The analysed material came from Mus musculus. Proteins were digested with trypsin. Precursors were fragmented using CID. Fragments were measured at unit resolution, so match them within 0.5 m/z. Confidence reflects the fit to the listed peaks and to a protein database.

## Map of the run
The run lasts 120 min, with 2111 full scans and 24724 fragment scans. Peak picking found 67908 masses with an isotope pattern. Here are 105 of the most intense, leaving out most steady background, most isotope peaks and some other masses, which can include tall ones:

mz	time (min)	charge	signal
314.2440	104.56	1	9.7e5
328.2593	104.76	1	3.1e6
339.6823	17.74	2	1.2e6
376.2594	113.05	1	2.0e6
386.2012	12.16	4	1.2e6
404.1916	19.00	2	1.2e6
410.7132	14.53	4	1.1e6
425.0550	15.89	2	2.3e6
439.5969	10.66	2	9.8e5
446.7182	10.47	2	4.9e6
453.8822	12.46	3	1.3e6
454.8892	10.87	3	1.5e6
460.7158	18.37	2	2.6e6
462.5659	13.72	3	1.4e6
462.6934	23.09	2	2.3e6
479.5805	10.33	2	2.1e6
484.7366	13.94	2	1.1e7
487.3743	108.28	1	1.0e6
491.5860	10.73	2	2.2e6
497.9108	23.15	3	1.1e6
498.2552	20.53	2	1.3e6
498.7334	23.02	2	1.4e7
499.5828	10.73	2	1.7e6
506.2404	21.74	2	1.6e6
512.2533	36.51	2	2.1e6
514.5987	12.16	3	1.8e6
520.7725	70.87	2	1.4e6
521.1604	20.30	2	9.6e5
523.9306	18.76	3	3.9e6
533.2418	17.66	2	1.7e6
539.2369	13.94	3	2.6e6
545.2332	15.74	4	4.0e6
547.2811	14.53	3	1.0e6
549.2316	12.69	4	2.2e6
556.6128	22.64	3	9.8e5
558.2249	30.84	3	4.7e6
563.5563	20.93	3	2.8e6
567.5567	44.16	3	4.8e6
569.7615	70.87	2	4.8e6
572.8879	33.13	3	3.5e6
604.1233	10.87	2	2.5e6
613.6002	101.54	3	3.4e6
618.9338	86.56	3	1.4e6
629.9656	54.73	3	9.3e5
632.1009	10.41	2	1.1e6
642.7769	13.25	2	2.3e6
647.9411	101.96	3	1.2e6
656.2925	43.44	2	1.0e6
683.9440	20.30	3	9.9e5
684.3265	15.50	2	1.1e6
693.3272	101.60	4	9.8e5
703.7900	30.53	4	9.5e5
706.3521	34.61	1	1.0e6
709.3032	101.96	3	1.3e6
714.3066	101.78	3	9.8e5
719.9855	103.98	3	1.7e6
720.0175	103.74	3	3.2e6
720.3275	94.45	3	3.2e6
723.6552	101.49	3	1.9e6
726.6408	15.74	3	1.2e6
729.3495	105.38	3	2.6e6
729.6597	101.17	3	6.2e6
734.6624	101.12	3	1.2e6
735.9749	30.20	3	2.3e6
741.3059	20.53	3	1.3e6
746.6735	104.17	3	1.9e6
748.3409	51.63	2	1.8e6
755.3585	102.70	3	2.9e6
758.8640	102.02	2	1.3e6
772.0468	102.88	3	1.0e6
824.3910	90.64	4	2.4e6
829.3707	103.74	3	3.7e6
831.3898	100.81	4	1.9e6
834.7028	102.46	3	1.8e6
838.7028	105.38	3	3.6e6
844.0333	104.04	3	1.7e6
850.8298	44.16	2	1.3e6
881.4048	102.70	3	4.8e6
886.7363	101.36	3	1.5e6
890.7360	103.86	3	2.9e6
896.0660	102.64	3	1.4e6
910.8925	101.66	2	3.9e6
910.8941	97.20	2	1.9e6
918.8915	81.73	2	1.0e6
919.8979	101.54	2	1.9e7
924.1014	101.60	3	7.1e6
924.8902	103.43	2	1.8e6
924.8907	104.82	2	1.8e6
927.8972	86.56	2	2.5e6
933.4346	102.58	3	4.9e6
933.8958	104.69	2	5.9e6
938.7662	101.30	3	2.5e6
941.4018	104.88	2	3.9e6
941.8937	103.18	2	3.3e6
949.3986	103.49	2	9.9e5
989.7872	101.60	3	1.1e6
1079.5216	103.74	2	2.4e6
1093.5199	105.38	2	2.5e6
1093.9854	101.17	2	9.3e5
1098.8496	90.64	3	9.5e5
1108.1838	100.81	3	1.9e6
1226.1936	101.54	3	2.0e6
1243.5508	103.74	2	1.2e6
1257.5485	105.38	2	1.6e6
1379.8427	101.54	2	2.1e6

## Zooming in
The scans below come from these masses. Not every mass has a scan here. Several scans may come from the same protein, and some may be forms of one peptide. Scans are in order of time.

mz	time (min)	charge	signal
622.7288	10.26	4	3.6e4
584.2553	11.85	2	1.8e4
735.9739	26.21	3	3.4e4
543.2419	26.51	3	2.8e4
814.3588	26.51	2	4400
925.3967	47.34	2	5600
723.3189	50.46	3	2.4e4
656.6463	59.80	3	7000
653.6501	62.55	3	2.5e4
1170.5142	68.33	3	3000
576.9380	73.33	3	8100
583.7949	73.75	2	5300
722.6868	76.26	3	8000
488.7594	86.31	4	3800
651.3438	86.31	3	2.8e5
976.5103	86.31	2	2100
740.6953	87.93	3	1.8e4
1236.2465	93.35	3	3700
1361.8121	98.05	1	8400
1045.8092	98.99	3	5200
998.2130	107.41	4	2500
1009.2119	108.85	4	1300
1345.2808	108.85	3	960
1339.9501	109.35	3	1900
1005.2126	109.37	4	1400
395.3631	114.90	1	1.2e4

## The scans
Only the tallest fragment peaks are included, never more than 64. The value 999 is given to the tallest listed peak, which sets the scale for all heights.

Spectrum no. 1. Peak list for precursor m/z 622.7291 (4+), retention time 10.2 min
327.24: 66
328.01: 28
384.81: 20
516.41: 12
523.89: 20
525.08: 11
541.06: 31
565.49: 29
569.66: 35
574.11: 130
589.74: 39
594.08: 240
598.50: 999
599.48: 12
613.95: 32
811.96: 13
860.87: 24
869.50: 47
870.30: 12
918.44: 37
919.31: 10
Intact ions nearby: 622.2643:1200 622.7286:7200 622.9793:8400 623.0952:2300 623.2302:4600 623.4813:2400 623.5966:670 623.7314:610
Best match: DDS(ph)HS(ph)AEDSEDEKDDHKNVR
Reliability: doubtful
Also possible: DDS(ph)HSAEDS(ph)EDEKDDHKNVR - doubtful; DDSHS(ph)AEDS(ph)EDEKDDHKNVR - doubtful
Source protein: Nuclear ubiquitous casein and cyclin-dependent kinase substrate 1 (Nucks1, Q80XU3), if the peptide is right
Ion assignments (first sequence):
- 516.41: y4
- 327.24: y5^2
- 384.81: y6^2
- 860.87: b14^2
- 574.11: b14^3
- 918.44: b15^2
- 869.50: b15-H3PO4^2
- 598.50: parent-H3PO4^4

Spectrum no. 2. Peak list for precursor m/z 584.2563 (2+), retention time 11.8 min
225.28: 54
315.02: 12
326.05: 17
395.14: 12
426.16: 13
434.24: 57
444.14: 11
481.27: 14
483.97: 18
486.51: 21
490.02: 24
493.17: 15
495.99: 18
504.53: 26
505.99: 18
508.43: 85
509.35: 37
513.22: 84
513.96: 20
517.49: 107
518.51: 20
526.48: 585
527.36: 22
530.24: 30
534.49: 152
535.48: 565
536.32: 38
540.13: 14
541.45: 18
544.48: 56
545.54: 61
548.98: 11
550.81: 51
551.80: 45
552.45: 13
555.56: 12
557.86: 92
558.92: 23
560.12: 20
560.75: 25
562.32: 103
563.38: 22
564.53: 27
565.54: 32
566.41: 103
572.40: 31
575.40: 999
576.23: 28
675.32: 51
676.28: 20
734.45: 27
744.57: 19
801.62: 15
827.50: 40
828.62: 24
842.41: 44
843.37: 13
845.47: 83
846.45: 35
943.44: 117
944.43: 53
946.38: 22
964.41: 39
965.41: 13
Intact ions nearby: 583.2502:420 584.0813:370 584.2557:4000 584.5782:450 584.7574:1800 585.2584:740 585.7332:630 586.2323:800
Best match: SHTS(ph)IQTEGK
Reliability: confident
Source protein: Catenin alpha-3 (Ctnna3, Q65CL1)
Ion assignments:
- 434.24: y4
- 562.32: y5
- 675.32: y6
- 842.41: y7
- 943.44: y8
- 734.45: b6
- 964.41: b8
- 845.47: y8-H3PO4
- 395.14: b4-H3PO4
- 946.38: b8-H2O
- 535.48: parent-H3PO4^2
- 575.40: parent-H2O^2
- 563.38: y5 iso1
- 676.28: y6 iso1
- 843.37: y7 iso1
- 846.45: y8-H3PO4 iso1
- 944.43: y8 iso1
- 965.41: b8 iso1

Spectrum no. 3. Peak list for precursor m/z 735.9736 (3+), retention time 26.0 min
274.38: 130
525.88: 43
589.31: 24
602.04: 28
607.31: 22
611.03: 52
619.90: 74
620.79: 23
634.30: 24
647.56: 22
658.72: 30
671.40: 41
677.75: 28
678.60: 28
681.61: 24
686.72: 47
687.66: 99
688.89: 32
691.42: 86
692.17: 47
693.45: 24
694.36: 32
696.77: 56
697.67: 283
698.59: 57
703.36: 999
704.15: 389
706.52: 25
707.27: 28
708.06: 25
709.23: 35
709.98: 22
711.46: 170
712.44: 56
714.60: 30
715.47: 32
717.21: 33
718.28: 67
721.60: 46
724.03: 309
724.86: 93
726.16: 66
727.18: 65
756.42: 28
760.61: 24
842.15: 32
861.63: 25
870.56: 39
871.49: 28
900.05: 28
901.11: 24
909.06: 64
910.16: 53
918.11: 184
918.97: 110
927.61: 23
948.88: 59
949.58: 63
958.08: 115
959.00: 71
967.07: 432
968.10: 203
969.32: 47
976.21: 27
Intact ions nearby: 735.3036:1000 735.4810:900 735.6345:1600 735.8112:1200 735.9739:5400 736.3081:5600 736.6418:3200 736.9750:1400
Best match: RVMHTQC(cam)HSTPDS(ph)AEDVR
Reliability: fairly confident
Source protein: Alpha-2-HS-glycoprotein (Ahsg, P29699)
Ion assignments:
- 274.38: y2
- 589.31: y5
- 756.42: y6
- 967.07: b16^2
- 760.61: b13-H3PO4^2
- 918.11: b16-H3PO4^2
- 958.08: b16-H2O^2
- 703.36: parent-H3PO4^3

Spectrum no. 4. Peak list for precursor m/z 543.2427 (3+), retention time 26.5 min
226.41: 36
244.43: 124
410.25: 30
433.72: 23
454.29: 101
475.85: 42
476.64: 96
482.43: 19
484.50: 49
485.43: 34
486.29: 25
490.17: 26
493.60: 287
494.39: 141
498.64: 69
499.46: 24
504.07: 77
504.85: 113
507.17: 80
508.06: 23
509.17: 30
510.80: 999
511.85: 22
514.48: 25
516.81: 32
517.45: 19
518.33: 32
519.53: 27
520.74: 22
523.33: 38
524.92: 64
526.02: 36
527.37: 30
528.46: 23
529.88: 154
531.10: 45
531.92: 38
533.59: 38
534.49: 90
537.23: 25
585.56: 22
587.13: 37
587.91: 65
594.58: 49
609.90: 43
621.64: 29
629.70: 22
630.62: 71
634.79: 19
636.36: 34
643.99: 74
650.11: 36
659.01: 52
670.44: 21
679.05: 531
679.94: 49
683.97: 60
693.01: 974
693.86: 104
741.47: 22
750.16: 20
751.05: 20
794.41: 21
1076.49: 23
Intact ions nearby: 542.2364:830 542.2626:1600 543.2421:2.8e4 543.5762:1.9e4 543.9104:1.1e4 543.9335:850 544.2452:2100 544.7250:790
Best match: (pyro)-QAEEESHRGS(ph)PIPK
Reliability: confident
Source protein: Deoxynucleotidyltransferase terminal-interacting protein 1 (Dnttip1, Q99LB0)
Ion assignments:
- 244.43: y2
- 454.29: y4
- 529.88: y9^2
- 659.01: y11^2
- 794.41: b7
- 475.85: b8^2
- 636.36: b11^2
- 693.01: b12^2
- 741.47: b13^2
- 523.33: y5-H3PO4
- 609.90: y11-H3PO4^2
- 1076.49: b10-H3PO4
- 643.99: b12-H3PO4^2
- 510.80: parent-H3PO4^3

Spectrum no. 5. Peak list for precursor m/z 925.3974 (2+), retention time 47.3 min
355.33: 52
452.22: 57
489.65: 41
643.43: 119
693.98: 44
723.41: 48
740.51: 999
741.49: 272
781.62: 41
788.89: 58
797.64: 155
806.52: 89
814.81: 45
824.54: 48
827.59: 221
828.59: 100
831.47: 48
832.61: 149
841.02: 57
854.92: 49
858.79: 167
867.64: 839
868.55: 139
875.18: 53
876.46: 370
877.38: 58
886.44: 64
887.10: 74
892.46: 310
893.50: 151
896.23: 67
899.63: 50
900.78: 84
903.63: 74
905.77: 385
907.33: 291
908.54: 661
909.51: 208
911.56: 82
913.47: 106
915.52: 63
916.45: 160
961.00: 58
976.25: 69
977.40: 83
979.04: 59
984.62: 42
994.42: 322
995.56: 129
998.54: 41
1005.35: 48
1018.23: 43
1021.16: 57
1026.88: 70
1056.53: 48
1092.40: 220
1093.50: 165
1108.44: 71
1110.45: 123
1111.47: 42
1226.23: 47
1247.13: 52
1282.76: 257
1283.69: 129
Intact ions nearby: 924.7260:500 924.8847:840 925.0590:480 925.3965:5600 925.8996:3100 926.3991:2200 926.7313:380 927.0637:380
Best match: GGAAGSS(ph)PEQTSPPGGAWR
Reliability: tentative
Also possible: GGAAGS(ph)SPEQTSPPGGAWR - tentative
Source protein: non-specific serine/threonine protein kinase (Mapkapk2, A0A4P3APB9)
Ion assignments (first sequence):
- 643.43: y6
- 740.51: y7
- 827.59: y8
- 1056.53: y10
- 1282.76: y12
- 797.64: y15^2
- 1110.45: b12
- 723.41: y7-NH3
- 911.56: y9-NH3
- 824.54: b10-H3PO4
- 876.46: parent-H3PO4^2
- 916.45: parent-H2O^2
- 741.49: y7 iso1
- 828.59: y8 iso1
- 1111.47: b12 iso1
- 1283.69: y12 iso1

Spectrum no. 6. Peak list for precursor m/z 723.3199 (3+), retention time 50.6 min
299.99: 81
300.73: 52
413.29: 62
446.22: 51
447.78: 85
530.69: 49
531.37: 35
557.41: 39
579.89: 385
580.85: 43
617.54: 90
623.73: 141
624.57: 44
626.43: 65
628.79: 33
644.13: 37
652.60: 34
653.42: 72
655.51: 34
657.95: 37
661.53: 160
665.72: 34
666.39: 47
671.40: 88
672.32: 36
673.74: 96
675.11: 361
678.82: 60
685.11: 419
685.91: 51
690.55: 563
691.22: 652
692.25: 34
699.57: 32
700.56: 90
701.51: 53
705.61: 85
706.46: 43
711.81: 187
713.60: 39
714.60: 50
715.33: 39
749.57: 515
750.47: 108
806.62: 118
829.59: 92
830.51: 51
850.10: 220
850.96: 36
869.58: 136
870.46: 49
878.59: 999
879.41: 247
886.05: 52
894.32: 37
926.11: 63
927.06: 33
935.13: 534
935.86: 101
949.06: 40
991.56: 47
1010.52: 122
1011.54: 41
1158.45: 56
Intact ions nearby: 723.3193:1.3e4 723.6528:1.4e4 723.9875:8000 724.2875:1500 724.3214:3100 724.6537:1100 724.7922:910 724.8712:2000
Best match: DALLGSNPNKPS(ph)PPSS(ph)PSSR
Reliability: leaning
Also possible: DALLGSNPNKPS(ph)PPS(ph)SPSSR - doubtful
Source protein: Myomesin-1 (Myom1, Q62234)
Ion assignments (first sequence):
- 446.22: y4
- 894.32: y8
- 447.78: y8^2
- 1158.45: y10
- 579.89: y10^2
- 749.57: y13^2
- 806.62: y14^2
- 850.10: y15^2
- 878.59: y16^2
- 935.13: y17^2
- 623.73: y17^3
- 991.56: y18^2
- 661.53: y18^3
- 685.11: y19^3
- 299.99: b3
- 413.29: b4
- 557.41: b6
- 671.40: b7
- 1010.52: b10
- 829.59: y16-H3PO4^2
- 869.58: y16-H2O^2
- 886.05: y17-H3PO4^2
- 653.42: b7-H2O
- 690.55: parent-H3PO4^3
- 672.32: b7 iso1
- 1011.54: b10 iso1

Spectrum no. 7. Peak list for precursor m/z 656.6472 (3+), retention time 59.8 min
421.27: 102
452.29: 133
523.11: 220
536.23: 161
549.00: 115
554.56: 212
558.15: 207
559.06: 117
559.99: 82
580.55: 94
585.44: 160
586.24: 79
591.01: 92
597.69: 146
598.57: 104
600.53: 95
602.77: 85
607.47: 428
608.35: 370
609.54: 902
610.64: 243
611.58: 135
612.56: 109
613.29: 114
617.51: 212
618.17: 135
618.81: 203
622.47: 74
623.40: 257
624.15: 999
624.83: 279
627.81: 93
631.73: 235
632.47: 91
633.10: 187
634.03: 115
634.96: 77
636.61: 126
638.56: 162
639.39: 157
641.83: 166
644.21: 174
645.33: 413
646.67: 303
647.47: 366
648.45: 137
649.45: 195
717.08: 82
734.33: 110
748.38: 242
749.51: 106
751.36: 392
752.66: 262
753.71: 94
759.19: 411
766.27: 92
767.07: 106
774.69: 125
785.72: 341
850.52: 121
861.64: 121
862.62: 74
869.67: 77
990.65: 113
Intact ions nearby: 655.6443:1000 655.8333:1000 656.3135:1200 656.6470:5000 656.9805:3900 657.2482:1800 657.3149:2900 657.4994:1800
Best match: NRT(ph)PSDVKELVLDNC(cam)K
Reliability: fairly confident
Also possible: NRTPS(ph)DVKELVLDNC(cam)K - doubtful
Source protein: Acidic leucine-rich nuclear phosphoprotein 32 family member A (Anp32a, O35381)
Ion assignments (first sequence):
- 421.27: y3
- 536.23: y4
- 649.45: y5
- 748.38: y6
- 861.64: y7
- 990.65: y8
- 609.54: y10^2
- 759.19: y13^2
- 452.29: b3
- 751.36: b6
- 850.52: b7
- 554.56: b9^2
- 717.08: b12^2
- 774.69: b13^2
- 734.33: b6-NH3
- 624.15: parent-H3PO4^3
- 749.51: y6 iso1

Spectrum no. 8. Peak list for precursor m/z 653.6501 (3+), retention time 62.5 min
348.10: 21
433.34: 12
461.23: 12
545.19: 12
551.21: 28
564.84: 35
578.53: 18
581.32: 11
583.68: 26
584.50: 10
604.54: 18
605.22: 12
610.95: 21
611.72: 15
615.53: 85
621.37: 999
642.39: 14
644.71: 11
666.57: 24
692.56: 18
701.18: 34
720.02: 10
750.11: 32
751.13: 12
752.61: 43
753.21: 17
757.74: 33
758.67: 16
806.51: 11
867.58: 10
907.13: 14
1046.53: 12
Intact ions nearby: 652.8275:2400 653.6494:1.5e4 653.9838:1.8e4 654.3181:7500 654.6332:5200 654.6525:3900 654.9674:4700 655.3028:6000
Best match: (pyro)-QVHIS(ph)GIRDSEEERIK
Reliability: leaning
Also possible: (pyro)-QVHISGIRDS(ph)EEERIK - doubtful
Source protein: Myomesin-1 (Myom1, Q62234)
Ion assignments (first sequence):
- 666.57: y11^2
- 750.11: y12^2
- 583.68: y14^3
- 348.10: b3
- 701.18: y12-H3PO4^2
- 757.74: y13-H3PO4^2
- 551.21: y14-H3PO4^3
- 621.37: parent-H3PO4^3

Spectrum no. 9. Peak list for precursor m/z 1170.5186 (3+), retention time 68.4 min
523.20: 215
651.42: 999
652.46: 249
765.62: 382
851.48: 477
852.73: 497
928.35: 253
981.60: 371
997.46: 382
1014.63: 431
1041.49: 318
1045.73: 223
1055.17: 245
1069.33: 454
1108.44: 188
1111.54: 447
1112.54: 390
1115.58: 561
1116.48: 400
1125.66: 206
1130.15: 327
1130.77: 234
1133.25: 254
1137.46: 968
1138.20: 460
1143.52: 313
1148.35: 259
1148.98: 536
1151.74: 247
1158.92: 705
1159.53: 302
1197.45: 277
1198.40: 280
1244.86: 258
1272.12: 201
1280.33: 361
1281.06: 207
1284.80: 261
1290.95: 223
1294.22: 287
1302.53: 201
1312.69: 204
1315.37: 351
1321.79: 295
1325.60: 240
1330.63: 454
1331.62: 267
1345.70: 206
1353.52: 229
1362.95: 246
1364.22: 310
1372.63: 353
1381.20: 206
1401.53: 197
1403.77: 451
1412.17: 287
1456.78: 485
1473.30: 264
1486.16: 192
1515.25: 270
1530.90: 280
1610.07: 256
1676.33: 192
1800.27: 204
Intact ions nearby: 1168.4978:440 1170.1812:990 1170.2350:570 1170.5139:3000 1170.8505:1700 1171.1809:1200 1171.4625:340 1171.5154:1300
Best match: RQES(ph)EAFSQASATSYQQQASQTYSLGASSSSR selected as M+1
Reliability: tentative
Also possible: RQES(ph)EAFSQASATSYQQQ(deam)ASQTYSLGASSSSR - doubtful; RQES(ph)EAFSQASATSYQ(deam)QQASQTYSLGASSSSR - doubtful; RQES(ph)EAFSQASATSYQQ(deam)QASQTYSLGASSSSR - doubtful
Source protein: Myomesin-1 (Myom1, Q62234), if the peptide is right
Ion assignments (first sequence):
- 651.42: y7
- 851.48: y9
- 1014.63: y10
- 1115.58: y11
- 1330.63: y13
- 765.62: y15^2
- 1069.33: y20^2
- 1148.35: y22^2
- 928.35: b7
- 1143.52: b9
- 1372.63: b12
- 1312.69: y13-H2O
- 997.46: b8-H2O
- 981.60: b17-H2O^2
- 523.20: y5 or b9-H3PO4^2
- 1197.45: b21^2 or b10-NH3
- 1364.22: b24-H2O^2 or y26^2
- 1137.46: parent-H3PO4^3
- 652.46: y7 iso1
- 1116.48: y11 iso1
- 1331.62: y13 iso1

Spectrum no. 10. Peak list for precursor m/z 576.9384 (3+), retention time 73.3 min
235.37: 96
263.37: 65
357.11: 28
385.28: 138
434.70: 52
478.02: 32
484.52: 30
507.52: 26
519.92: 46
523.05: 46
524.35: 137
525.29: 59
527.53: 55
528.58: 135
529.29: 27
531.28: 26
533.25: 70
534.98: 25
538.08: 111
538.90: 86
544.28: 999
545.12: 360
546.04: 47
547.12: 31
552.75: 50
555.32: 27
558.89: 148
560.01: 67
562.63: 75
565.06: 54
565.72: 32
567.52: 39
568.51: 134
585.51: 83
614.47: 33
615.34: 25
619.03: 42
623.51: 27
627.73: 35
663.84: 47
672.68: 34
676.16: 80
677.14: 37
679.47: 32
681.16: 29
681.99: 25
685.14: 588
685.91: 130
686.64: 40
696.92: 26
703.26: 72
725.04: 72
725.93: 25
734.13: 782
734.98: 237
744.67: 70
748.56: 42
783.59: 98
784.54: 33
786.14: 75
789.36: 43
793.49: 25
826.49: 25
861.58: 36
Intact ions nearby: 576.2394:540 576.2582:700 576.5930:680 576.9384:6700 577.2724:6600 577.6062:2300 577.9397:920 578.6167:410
Best match: YVDS(ph)EGHLYTVPIR
Reliability: confident
Source protein: Caveolin-1 (Cav1, P49817)
Ion assignments:
- 385.28: y3
- 484.52: y4
- 585.51: y5
- 748.56: y6
- 861.58: y7
- 528.58: y9^2
- 734.13: y12^2
- 783.59: y13^2
- 568.51: y5-NH3
- 685.14: y12-H3PO4^2
- 235.37: a2
- 544.28: parent-H3PO4^3

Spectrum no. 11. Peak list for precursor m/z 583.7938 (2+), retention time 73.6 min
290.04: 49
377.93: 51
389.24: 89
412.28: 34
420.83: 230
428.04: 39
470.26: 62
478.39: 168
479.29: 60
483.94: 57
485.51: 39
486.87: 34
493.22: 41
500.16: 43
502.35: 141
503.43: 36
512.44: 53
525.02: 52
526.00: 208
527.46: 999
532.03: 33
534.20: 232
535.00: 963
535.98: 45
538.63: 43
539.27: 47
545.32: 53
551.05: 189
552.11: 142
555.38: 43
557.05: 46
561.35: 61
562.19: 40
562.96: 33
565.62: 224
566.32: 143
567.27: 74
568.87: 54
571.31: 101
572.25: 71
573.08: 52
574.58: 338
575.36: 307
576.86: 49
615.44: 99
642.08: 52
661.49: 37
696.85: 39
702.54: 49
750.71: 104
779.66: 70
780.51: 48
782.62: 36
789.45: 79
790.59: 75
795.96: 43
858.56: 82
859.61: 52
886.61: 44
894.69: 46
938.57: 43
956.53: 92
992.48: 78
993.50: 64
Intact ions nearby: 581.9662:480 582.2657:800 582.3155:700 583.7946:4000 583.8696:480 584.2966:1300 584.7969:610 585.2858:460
Best match: LPS(ph)SSLLVDR
Reliability: fairly confident
Also possible: LPSS(ph)SLLVDR - doubtful
Source protein: Starch-binding domain-containing protein 1 (Stbd1, Q8C7E7)
Ion assignments (first sequence):
- 389.24: y3
- 502.35: y4
- 615.44: y5
- 789.45: y7
- 956.53: y8
- 527.46: y9^2
- 992.48: b9
- 858.56: y8-H3PO4
- 478.39: y9-H3PO4^2
- 534.20: b5-H2O
- 535.00: parent-H3PO4^2
- 574.58: parent-H2O^2
- 503.43: y4 iso1
- 859.61: y8-H3PO4 iso1

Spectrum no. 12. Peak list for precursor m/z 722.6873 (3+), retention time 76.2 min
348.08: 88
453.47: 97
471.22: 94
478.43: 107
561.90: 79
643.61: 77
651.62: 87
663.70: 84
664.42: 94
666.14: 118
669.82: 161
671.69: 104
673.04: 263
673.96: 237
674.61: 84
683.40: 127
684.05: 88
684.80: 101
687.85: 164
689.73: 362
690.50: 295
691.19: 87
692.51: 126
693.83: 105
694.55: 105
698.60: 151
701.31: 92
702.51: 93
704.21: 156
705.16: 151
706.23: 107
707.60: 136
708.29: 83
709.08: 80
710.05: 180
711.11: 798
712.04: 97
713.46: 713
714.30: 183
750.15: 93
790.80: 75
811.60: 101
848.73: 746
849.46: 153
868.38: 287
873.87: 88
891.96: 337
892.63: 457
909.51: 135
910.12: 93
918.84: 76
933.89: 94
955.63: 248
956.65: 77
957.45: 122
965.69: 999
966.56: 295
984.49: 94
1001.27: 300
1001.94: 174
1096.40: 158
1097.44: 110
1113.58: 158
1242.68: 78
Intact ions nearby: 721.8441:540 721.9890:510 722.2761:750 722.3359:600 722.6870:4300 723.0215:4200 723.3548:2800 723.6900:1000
Best match: (fo)-HAFSPVASVESASGETLHSPK
Reliability: leaning
Source protein: Alpha-2-HS-glycoprotein (Ahsg, P29699), if the peptide is right
Ion assignments:
- 811.60: y7
- 868.38: y8
- 955.63: y9
- 478.43: y9^2
- 1113.58: y11
- 1242.68: y12
- 671.69: y13^2
- 848.73: y17^2
- 891.96: y18^2
- 965.69: y19^2
- 1001.27: y20^2
- 471.22: b4
- 918.84: b18^2
- 664.42: y6-H2O
- 790.80: y16-H2O^2
- 561.90: b11-H2O^2
- 909.51: b18-H2O^2
- 956.65: y9 iso1

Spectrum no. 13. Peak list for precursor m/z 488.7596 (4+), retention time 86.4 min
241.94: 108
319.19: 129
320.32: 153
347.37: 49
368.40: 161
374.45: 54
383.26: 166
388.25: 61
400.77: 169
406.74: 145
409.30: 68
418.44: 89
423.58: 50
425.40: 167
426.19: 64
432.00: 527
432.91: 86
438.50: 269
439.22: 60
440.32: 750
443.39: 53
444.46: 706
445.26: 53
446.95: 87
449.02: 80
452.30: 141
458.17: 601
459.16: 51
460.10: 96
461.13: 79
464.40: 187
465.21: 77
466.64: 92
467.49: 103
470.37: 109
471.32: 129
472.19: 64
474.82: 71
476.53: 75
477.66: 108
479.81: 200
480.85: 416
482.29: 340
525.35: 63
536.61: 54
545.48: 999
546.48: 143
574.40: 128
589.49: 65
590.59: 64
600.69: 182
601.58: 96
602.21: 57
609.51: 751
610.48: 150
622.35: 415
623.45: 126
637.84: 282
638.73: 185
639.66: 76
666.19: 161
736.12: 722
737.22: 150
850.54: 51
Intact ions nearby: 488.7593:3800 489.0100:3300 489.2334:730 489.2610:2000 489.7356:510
Best match: KNS(ph)LVLQWKPPVYSGR
Reliability: confident
Source protein: Myomesin-1 (Myom1, Q62234)
Ion assignments:
- 319.19: y3
- 482.29: y4
- 388.25: y7^2
- 452.30: y8^2
- 545.48: y9^2
- 609.51: y10^2
- 406.74: y10^3
- 666.19: y11^2
- 444.46: y11^3
- 622.35: b5
- 368.40: b6^2
- 525.35: b8^2
- 458.17: b11^3
- 736.12: b12^2
- 383.26: b7-H3PO4^2
- 476.53: b8-H3PO4^2
- 637.84: b10^2 or b11-H3PO4^2
- 464.40: parent-H3PO4^4
- 623.45: b5 iso1

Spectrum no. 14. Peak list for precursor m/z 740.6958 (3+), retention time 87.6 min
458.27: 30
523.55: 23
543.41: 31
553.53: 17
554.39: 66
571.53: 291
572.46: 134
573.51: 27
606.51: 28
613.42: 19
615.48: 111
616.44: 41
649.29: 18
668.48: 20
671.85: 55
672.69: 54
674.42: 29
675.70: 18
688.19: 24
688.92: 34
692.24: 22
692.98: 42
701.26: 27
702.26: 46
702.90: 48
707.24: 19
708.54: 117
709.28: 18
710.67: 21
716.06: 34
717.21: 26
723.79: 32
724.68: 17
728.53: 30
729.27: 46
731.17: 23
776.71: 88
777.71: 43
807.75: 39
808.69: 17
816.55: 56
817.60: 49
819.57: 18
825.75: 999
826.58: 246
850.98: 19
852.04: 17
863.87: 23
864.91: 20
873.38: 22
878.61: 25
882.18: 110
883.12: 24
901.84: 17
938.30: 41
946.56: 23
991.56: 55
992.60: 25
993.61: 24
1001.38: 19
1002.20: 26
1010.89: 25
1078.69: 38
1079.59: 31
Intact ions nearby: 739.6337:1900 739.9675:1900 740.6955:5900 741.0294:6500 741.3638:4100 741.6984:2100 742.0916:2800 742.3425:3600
Best match: AEEQLPPLLSPPS(ph)PSTPHSR
Reliability: doubtful
Also possible: AEEQLPPLLSPPSPST(ph)PHSR - doubtful; AEEQLPPLLSPPSPSTPHS(ph)R - doubtful; AEEQLPPLLSPPSPS(ph)TPHSR - doubtful
Source protein: Myosin phosphatase Rho-interacting protein (Mprip, P97434), if the peptide is right
Ion assignments (first sequence):
- 615.48: y11^2
- 825.75: y15^2
- 882.18: y16^2
- 458.27: b4
- 571.53: b5
- 668.48: b6
- 878.61: b8
- 991.56: b9
- 1078.69: b10
- 776.71: y15-H3PO4^2 or y14^2
- 572.46: b5 iso1
- 992.60: b9 iso1
- 1079.59: b10 iso1

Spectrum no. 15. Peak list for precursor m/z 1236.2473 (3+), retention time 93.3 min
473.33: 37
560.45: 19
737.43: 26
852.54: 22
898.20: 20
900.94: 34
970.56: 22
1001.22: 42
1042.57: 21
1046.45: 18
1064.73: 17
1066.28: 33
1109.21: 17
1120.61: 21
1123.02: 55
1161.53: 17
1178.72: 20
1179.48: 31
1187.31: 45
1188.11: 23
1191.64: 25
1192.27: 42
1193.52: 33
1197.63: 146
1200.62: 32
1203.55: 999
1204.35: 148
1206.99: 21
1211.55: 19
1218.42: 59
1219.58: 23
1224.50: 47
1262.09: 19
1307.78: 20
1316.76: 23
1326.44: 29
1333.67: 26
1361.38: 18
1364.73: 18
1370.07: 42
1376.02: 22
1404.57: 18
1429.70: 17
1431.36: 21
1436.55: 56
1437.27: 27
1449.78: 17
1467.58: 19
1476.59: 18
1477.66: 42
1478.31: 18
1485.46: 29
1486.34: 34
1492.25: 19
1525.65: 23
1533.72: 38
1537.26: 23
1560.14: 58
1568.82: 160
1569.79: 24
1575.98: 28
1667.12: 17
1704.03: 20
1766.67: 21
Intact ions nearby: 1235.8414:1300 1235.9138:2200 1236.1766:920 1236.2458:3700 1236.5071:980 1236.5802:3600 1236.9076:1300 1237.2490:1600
Best match: KTASAYDYGYSHGLTDSSLLLEDYSSKLS(ph)PQTK selected as M+1
Reliability: tentative
Also possible: KTASAYDYGYSHGLTDSSLLLEDYSS(ph)KLSPQTK selected as M+1 - doubtful; KTASAYDYGYSHGLTDSSLLLEDYS(ph)SKLSPQTK selected as M+1 - doubtful
Source protein: Myomesin-1 (Myom1, Q62234)
Ion assignments (first sequence):
- 473.33: y4
- 1218.42: y10
- 1333.67: y11
- 1485.46: y26^2
- 737.43: b7
- 1066.28: b20^2
- 1200.62: y10-H2O
- 1364.73: y12-H3PO4
- 1704.03: y15-H3PO4
- 852.54: y15-H3PO4^2
- 1436.55: y26-H3PO4^2
- 1203.55: parent-H3PO4^3
- 1219.58: y10 iso1

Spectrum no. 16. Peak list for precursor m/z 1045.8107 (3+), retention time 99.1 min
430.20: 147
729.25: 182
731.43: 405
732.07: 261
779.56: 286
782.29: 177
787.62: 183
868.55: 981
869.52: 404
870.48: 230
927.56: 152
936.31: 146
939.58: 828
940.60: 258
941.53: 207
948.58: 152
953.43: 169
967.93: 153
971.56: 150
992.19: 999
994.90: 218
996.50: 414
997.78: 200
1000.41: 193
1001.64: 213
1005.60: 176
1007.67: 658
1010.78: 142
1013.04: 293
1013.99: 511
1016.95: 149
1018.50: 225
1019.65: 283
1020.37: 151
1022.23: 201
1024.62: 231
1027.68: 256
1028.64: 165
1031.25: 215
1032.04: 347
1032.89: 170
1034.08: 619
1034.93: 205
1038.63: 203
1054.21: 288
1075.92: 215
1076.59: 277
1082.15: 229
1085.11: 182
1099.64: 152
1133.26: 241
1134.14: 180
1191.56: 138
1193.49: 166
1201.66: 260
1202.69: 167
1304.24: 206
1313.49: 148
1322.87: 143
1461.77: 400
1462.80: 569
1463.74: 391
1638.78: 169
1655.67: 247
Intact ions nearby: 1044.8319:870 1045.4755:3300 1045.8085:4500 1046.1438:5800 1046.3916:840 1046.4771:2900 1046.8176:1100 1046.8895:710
Best match: ETTSHNSLTT(ph)PC(cam)YTPYYVAPEVLGPEK selected as M+1
Reliability: leaning
Also possible: ETTSHNSLTTPC(cam)YT(ph)PYYVAPEVLGPEK selected as M+1 - doubtful
Source protein: non-specific serine/threonine protein kinase (Mapkapk2, A0A4P3APB9), if the peptide is right
Ion assignments (first sequence):
- 430.20: y4
- 868.55: y8
- 939.58: y9
- 1038.63: y10
- 1201.66: y11
- 1461.77: y13
- 731.43: y13^2
- 782.29: y14^2
- 992.19: y17^2
- 1133.26: y19^2
- 971.56: b9
- 953.43: b9-H2O
- 1655.67: b14-H2O
- 1085.11: b19-H3PO4^2
- 1304.24: b23-H3PO4^2
- 1013.04: parent-H3PO4^3
- 869.52: y8 iso1
- 940.60: y9 iso1
- 1202.69: y11 iso1

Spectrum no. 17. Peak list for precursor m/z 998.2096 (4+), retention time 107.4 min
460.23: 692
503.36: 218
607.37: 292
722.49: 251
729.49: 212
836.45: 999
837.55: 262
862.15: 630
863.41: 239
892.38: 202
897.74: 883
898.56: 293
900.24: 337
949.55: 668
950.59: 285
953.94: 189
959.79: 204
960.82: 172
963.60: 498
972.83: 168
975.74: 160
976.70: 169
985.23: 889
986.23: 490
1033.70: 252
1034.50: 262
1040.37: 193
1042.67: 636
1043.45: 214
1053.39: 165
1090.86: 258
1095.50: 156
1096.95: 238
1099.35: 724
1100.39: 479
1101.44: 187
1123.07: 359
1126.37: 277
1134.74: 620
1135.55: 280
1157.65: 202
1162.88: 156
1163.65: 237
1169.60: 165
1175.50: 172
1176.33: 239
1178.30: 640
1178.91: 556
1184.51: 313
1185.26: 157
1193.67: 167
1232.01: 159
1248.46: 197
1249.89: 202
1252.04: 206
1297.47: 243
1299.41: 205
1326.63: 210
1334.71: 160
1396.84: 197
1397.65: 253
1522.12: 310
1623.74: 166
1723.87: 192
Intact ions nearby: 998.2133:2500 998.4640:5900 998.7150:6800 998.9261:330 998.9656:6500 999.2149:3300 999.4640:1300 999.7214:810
Best match: DC(cam)AGVILYAAEC(cam)ATQVALDGIQC(cam)LGGNGYINDFPMGR
Reliability: confident
Source protein: Isovaleryl-CoA dehydrogenase, mitochondrial (Ivd, Q9JHI5)
Ion assignments:
- 460.23: y4
- 607.37: y5
- 722.49: y6
- 836.45: y7
- 949.55: y8
- 1169.60: y10
- 1397.65: y13
- 900.24: y16^2
- 985.23: y18^2
- 1042.67: y19^2
- 1099.35: y20^2
- 1134.74: y21^2
- 1184.51: y22^2
- 1248.46: y23^2
- 503.36: b5
- 729.49: b7
- 892.38: b8
- 963.60: b9
- 1034.50: b10
- 1163.65: b11
- 1623.74: b15
- 862.15: b16^2
- 953.94: b18^2
- 1040.37: b20^2
- 1096.95: b21^2
- 1297.47: b24^2
- 1095.50: y9-NH3
- 1033.70: y19-H2O^2
- 837.55: y7 iso1
- 950.59: y8 iso1

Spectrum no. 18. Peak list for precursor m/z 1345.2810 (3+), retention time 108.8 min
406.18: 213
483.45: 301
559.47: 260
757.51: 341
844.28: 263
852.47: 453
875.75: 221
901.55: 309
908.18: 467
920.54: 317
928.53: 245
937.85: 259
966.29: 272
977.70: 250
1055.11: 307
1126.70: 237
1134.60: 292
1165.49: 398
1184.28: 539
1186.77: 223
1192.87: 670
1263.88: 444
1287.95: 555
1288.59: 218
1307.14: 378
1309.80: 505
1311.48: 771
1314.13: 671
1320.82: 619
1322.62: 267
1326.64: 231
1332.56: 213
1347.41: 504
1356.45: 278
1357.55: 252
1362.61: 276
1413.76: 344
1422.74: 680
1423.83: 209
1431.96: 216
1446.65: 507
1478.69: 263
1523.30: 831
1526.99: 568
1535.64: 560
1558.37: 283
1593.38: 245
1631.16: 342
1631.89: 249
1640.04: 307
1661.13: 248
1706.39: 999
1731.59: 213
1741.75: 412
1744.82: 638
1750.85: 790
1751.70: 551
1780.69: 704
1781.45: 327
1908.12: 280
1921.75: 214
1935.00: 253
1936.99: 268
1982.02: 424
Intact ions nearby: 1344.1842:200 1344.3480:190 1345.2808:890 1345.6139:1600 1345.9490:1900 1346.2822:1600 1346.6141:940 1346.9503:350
Best match: (fo)-DC(cam)AGVILYAAEC(cam)ATQVALDGIQC(cam)LGGNGYINDFPM(ox)GR
Reliability: tentative
Source protein: Isovaleryl-CoA dehydrogenase, mitochondrial (Ivd, Q9JHI5), if the peptide is right
Ion assignments:
- 852.47: y7
- 483.45: y8^2
- 1356.45: y12
- 1413.76: y13
- 1526.99: y14
- 844.28: y15^2
- 908.18: y16^2
- 757.51: b7
- 920.54: b8
- 1750.85: b16
- 1935.00: b18
- 1311.48: b24^2
- 1535.64: b29^2
- 1706.39: b32^2
- 1936.99: y36-H2O^2
- 1921.75: b36-H2O^2
- 1357.55: y12 iso1
- 1751.70: b16 iso1

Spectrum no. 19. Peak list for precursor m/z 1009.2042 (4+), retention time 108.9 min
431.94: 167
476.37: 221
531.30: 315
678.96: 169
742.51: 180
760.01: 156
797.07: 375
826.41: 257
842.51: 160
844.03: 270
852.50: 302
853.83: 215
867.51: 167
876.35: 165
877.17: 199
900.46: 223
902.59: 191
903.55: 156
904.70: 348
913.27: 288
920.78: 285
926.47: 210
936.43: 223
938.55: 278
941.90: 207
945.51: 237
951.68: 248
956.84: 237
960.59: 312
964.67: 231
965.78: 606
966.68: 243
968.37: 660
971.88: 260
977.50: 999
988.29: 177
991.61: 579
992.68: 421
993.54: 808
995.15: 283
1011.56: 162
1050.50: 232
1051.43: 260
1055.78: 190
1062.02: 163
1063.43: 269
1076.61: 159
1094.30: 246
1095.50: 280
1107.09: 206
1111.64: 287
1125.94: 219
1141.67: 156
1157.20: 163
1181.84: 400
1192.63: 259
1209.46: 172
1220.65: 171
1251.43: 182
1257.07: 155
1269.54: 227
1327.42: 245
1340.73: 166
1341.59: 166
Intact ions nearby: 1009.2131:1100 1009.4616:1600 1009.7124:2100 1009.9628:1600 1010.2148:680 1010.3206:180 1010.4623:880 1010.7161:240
Best match: (fo)-DC(cam)AGVILYAAEC(cam)ATQVALDGIQC(cam)LGGNGYINDFPM(ox)GR
Reliability: doubtful
Source protein: Isovaleryl-CoA dehydrogenase, mitochondrial (Ivd, Q9JHI5), if the peptide is right
Ion assignments:
- 476.37: y4
- 852.50: y7
- 965.78: y8
- 678.96: y12^2
- 844.03: y15^2
- 964.67: y17^2
- 1050.50: y19^2
- 1107.09: y20^2
- 531.30: b5
- 991.61: b9
- 968.37: b18^2
- 1111.64: y9-NH3
- 966.68: y8 iso1
- 992.68: b9 iso1

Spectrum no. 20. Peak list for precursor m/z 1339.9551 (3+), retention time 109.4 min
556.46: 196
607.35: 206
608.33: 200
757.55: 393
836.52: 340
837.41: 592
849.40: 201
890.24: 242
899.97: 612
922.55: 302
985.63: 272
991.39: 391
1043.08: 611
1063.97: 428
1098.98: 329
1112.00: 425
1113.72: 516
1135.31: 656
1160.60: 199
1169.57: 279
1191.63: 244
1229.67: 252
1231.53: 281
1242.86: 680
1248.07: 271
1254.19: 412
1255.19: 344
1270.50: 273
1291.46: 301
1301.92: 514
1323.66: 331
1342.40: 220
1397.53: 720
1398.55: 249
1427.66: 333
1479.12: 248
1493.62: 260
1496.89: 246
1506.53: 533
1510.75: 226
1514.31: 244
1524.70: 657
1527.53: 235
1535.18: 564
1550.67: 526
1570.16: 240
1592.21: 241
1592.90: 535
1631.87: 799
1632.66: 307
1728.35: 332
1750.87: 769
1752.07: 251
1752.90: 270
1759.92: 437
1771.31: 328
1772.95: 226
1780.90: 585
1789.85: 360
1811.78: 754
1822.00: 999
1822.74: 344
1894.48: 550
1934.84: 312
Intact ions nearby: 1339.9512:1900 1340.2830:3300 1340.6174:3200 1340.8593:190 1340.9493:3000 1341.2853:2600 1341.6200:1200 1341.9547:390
Best match: (fo)-DC(cam)AGVILYAAEC(cam)ATQVALDGIQC(cam)LGGNGYINDFPMGR
Reliability: tentative
Source protein: Isovaleryl-CoA dehydrogenase, mitochondrial (Ivd, Q9JHI5), if the peptide is right
Ion assignments:
- 607.35: y5
- 836.52: y7
- 1169.57: y10
- 1397.53: y13
- 1510.75: y14
- 899.97: y16^2
- 1098.98: y20^2
- 1248.07: y23^2
- 1479.12: y27^2
- 1514.31: y28^2
- 1822.74: y34^2
- 757.55: b7
- 991.39: b9
- 1191.63: b11
- 1750.87: b16
- 1822.00: b17
- 1934.84: b18
- 1535.18: b29^2
- 1592.21: b30^2
- 1493.62: y14-NH3
- 1398.55: y13 iso1
- 1752.07: b16 iso1

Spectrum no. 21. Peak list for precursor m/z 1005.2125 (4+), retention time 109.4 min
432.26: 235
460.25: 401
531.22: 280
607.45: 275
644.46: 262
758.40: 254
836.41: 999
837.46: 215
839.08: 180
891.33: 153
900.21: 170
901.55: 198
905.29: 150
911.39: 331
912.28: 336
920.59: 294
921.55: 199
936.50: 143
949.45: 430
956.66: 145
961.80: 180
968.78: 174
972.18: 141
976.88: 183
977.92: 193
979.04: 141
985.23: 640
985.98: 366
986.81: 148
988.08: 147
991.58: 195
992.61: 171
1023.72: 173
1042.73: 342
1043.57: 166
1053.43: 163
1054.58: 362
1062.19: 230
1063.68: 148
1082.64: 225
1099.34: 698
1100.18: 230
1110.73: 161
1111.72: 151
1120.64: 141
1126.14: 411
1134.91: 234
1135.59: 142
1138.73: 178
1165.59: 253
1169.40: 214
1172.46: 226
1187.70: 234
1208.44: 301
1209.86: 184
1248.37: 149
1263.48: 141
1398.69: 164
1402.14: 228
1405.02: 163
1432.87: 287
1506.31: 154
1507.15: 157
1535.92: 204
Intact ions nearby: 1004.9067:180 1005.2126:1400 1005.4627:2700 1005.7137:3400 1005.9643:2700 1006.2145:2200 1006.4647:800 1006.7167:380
Relative to scan 17, this peptide measures about 28.01 Da heavier. Recurring here: that scan's y8, y10, y16^2, y18^2, y19^2, y20^2, y21^2 and y23^2. Moved by the same mass, divided by the ion's charge: scan 17's b5 to 531.22, b8 to 920.59, b9 to 991.58, b21^2 to 1110.73.
Best match: (fo)-DC(cam)AGVILYAAEC(cam)ATQVALDGIQC(cam)LGGNGYINDFPMGR
Reliability: fairly confident
Source protein: Isovaleryl-CoA dehydrogenase, mitochondrial (Ivd, Q9JHI5)
Ion assignments:
- 460.25: y4
- 607.45: y5
- 836.41: y7
- 949.45: y8
- 1169.40: y10
- 900.21: y16^2
- 956.66: y17^2
- 985.23: y18^2
- 1042.73: y19^2
- 1099.34: y20^2
- 1134.91: y21^2
- 1248.37: y23^2
- 432.26: b4
- 531.22: b5
- 644.46: b6
- 920.59: b8
- 991.58: b9
- 1110.73: b21^2
- 1165.59: b22-H2O^2
- 837.46: y7 iso1
- 921.55: b8 iso1

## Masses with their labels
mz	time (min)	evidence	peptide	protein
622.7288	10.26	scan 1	DDS(ph)HS(ph)AEDSEDEKDDHKNVR (only a guess)	Nucks1, if the peptide is right
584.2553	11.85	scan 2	SHTS(ph)IQTEGK	Ctnna3
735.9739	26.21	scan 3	RVMHTQC(cam)HSTPDS(ph)AEDVR	Ahsg
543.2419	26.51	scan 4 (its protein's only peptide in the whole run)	(pyro)-QAEEESHRGS(ph)PIPK	Dnttip1 (rests on one peptide)
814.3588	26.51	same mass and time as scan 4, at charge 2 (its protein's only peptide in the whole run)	(pyro)-QAEEESHRGS(ph)PIPK	Dnttip1 (rests on one peptide)
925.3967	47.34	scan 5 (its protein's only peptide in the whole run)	GGAAGSS(ph)PEQTSPPGGAWR (site uncertain)	Mapkapk2 (rests on one peptide)
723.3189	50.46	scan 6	DALLGSNPNKPS(ph)PPSS(ph)PSSR (site uncertain)	Myom1
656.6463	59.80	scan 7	NRT(ph)PSDVKELVLDNC(cam)K (site uncertain)	Anp32a
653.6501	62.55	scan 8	(pyro)-QVHIS(ph)GIRDSEEERIK (site uncertain)	Myom1
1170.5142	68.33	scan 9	RQES(ph)EAFSQASATSYQQQASQTYSLGASSSSR selected as M+1 (only a guess)	Myom1, if the peptide is right
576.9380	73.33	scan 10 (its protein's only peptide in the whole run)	YVDS(ph)EGHLYTVPIR	Cav1 (rests on one peptide)
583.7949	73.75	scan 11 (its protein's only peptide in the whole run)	LPS(ph)SSLLVDR (site uncertain)	Stbd1 (rests on one peptide)
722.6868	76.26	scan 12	(fo)-HAFSPVASVESASGETLHSPK (uncertain)	Ahsg, if the peptide is right
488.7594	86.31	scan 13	KNS(ph)LVLQWKPPVYSGR	Myom1
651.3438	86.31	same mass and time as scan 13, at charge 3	KNS(ph)LVLQWKPPVYSGR	Myom1
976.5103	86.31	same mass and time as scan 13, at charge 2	KNS(ph)LVLQWKPPVYSGR	Myom1
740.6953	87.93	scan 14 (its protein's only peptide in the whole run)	AEEQLPPLLSPPS(ph)PSTPHSR (only a guess)	Mprip, if the peptide is right (rests on one peptide)
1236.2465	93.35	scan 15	KTASAYDYGYSHGLTDSSLLLEDYSSKLS(ph)PQTK selected as M+1 (site uncertain)	Myom1
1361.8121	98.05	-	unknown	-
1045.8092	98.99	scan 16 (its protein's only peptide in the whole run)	ETTSHNSLTT(ph)PC(cam)YTPYYVAPEVLGPEK selected as M+1 (uncertain)	Mapkapk2, if the peptide is right (rests on one peptide)
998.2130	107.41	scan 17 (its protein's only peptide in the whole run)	DC(cam)AGVILYAAEC(cam)ATQVALDGIQC(cam)LGGNGYINDFPMGR	Ivd (rests on one peptide)
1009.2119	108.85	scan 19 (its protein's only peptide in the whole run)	(fo)-DC(cam)AGVILYAAEC(cam)ATQVALDGIQC(cam)LGGNGYINDFPM(ox)GR (only a guess)	Ivd, if the peptide is right (rests on one peptide)
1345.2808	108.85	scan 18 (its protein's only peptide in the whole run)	(fo)-DC(cam)AGVILYAAEC(cam)ATQVALDGIQC(cam)LGGNGYINDFPM(ox)GR (only a guess)	Ivd, if the peptide is right (rests on one peptide)
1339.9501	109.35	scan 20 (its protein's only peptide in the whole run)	(fo)-DC(cam)AGVILYAAEC(cam)ATQVALDGIQC(cam)LGGNGYINDFPMGR (only a guess)	Ivd, if the peptide is right (rests on one peptide)
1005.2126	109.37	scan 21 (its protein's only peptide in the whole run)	(fo)-DC(cam)AGVILYAAEC(cam)ATQVALDGIQC(cam)LGGNGYINDFPMGR	Ivd (rests on one peptide)
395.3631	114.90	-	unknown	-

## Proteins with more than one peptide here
- Scans 6, 8, 13 and 15: 4 peptides of Myomesin-1 (Myom1, Q62234). These scans cover residues 96-128, 156-171, 852-871 and 1034-1049 of its 1667 residues. Scan 9 may belong here too.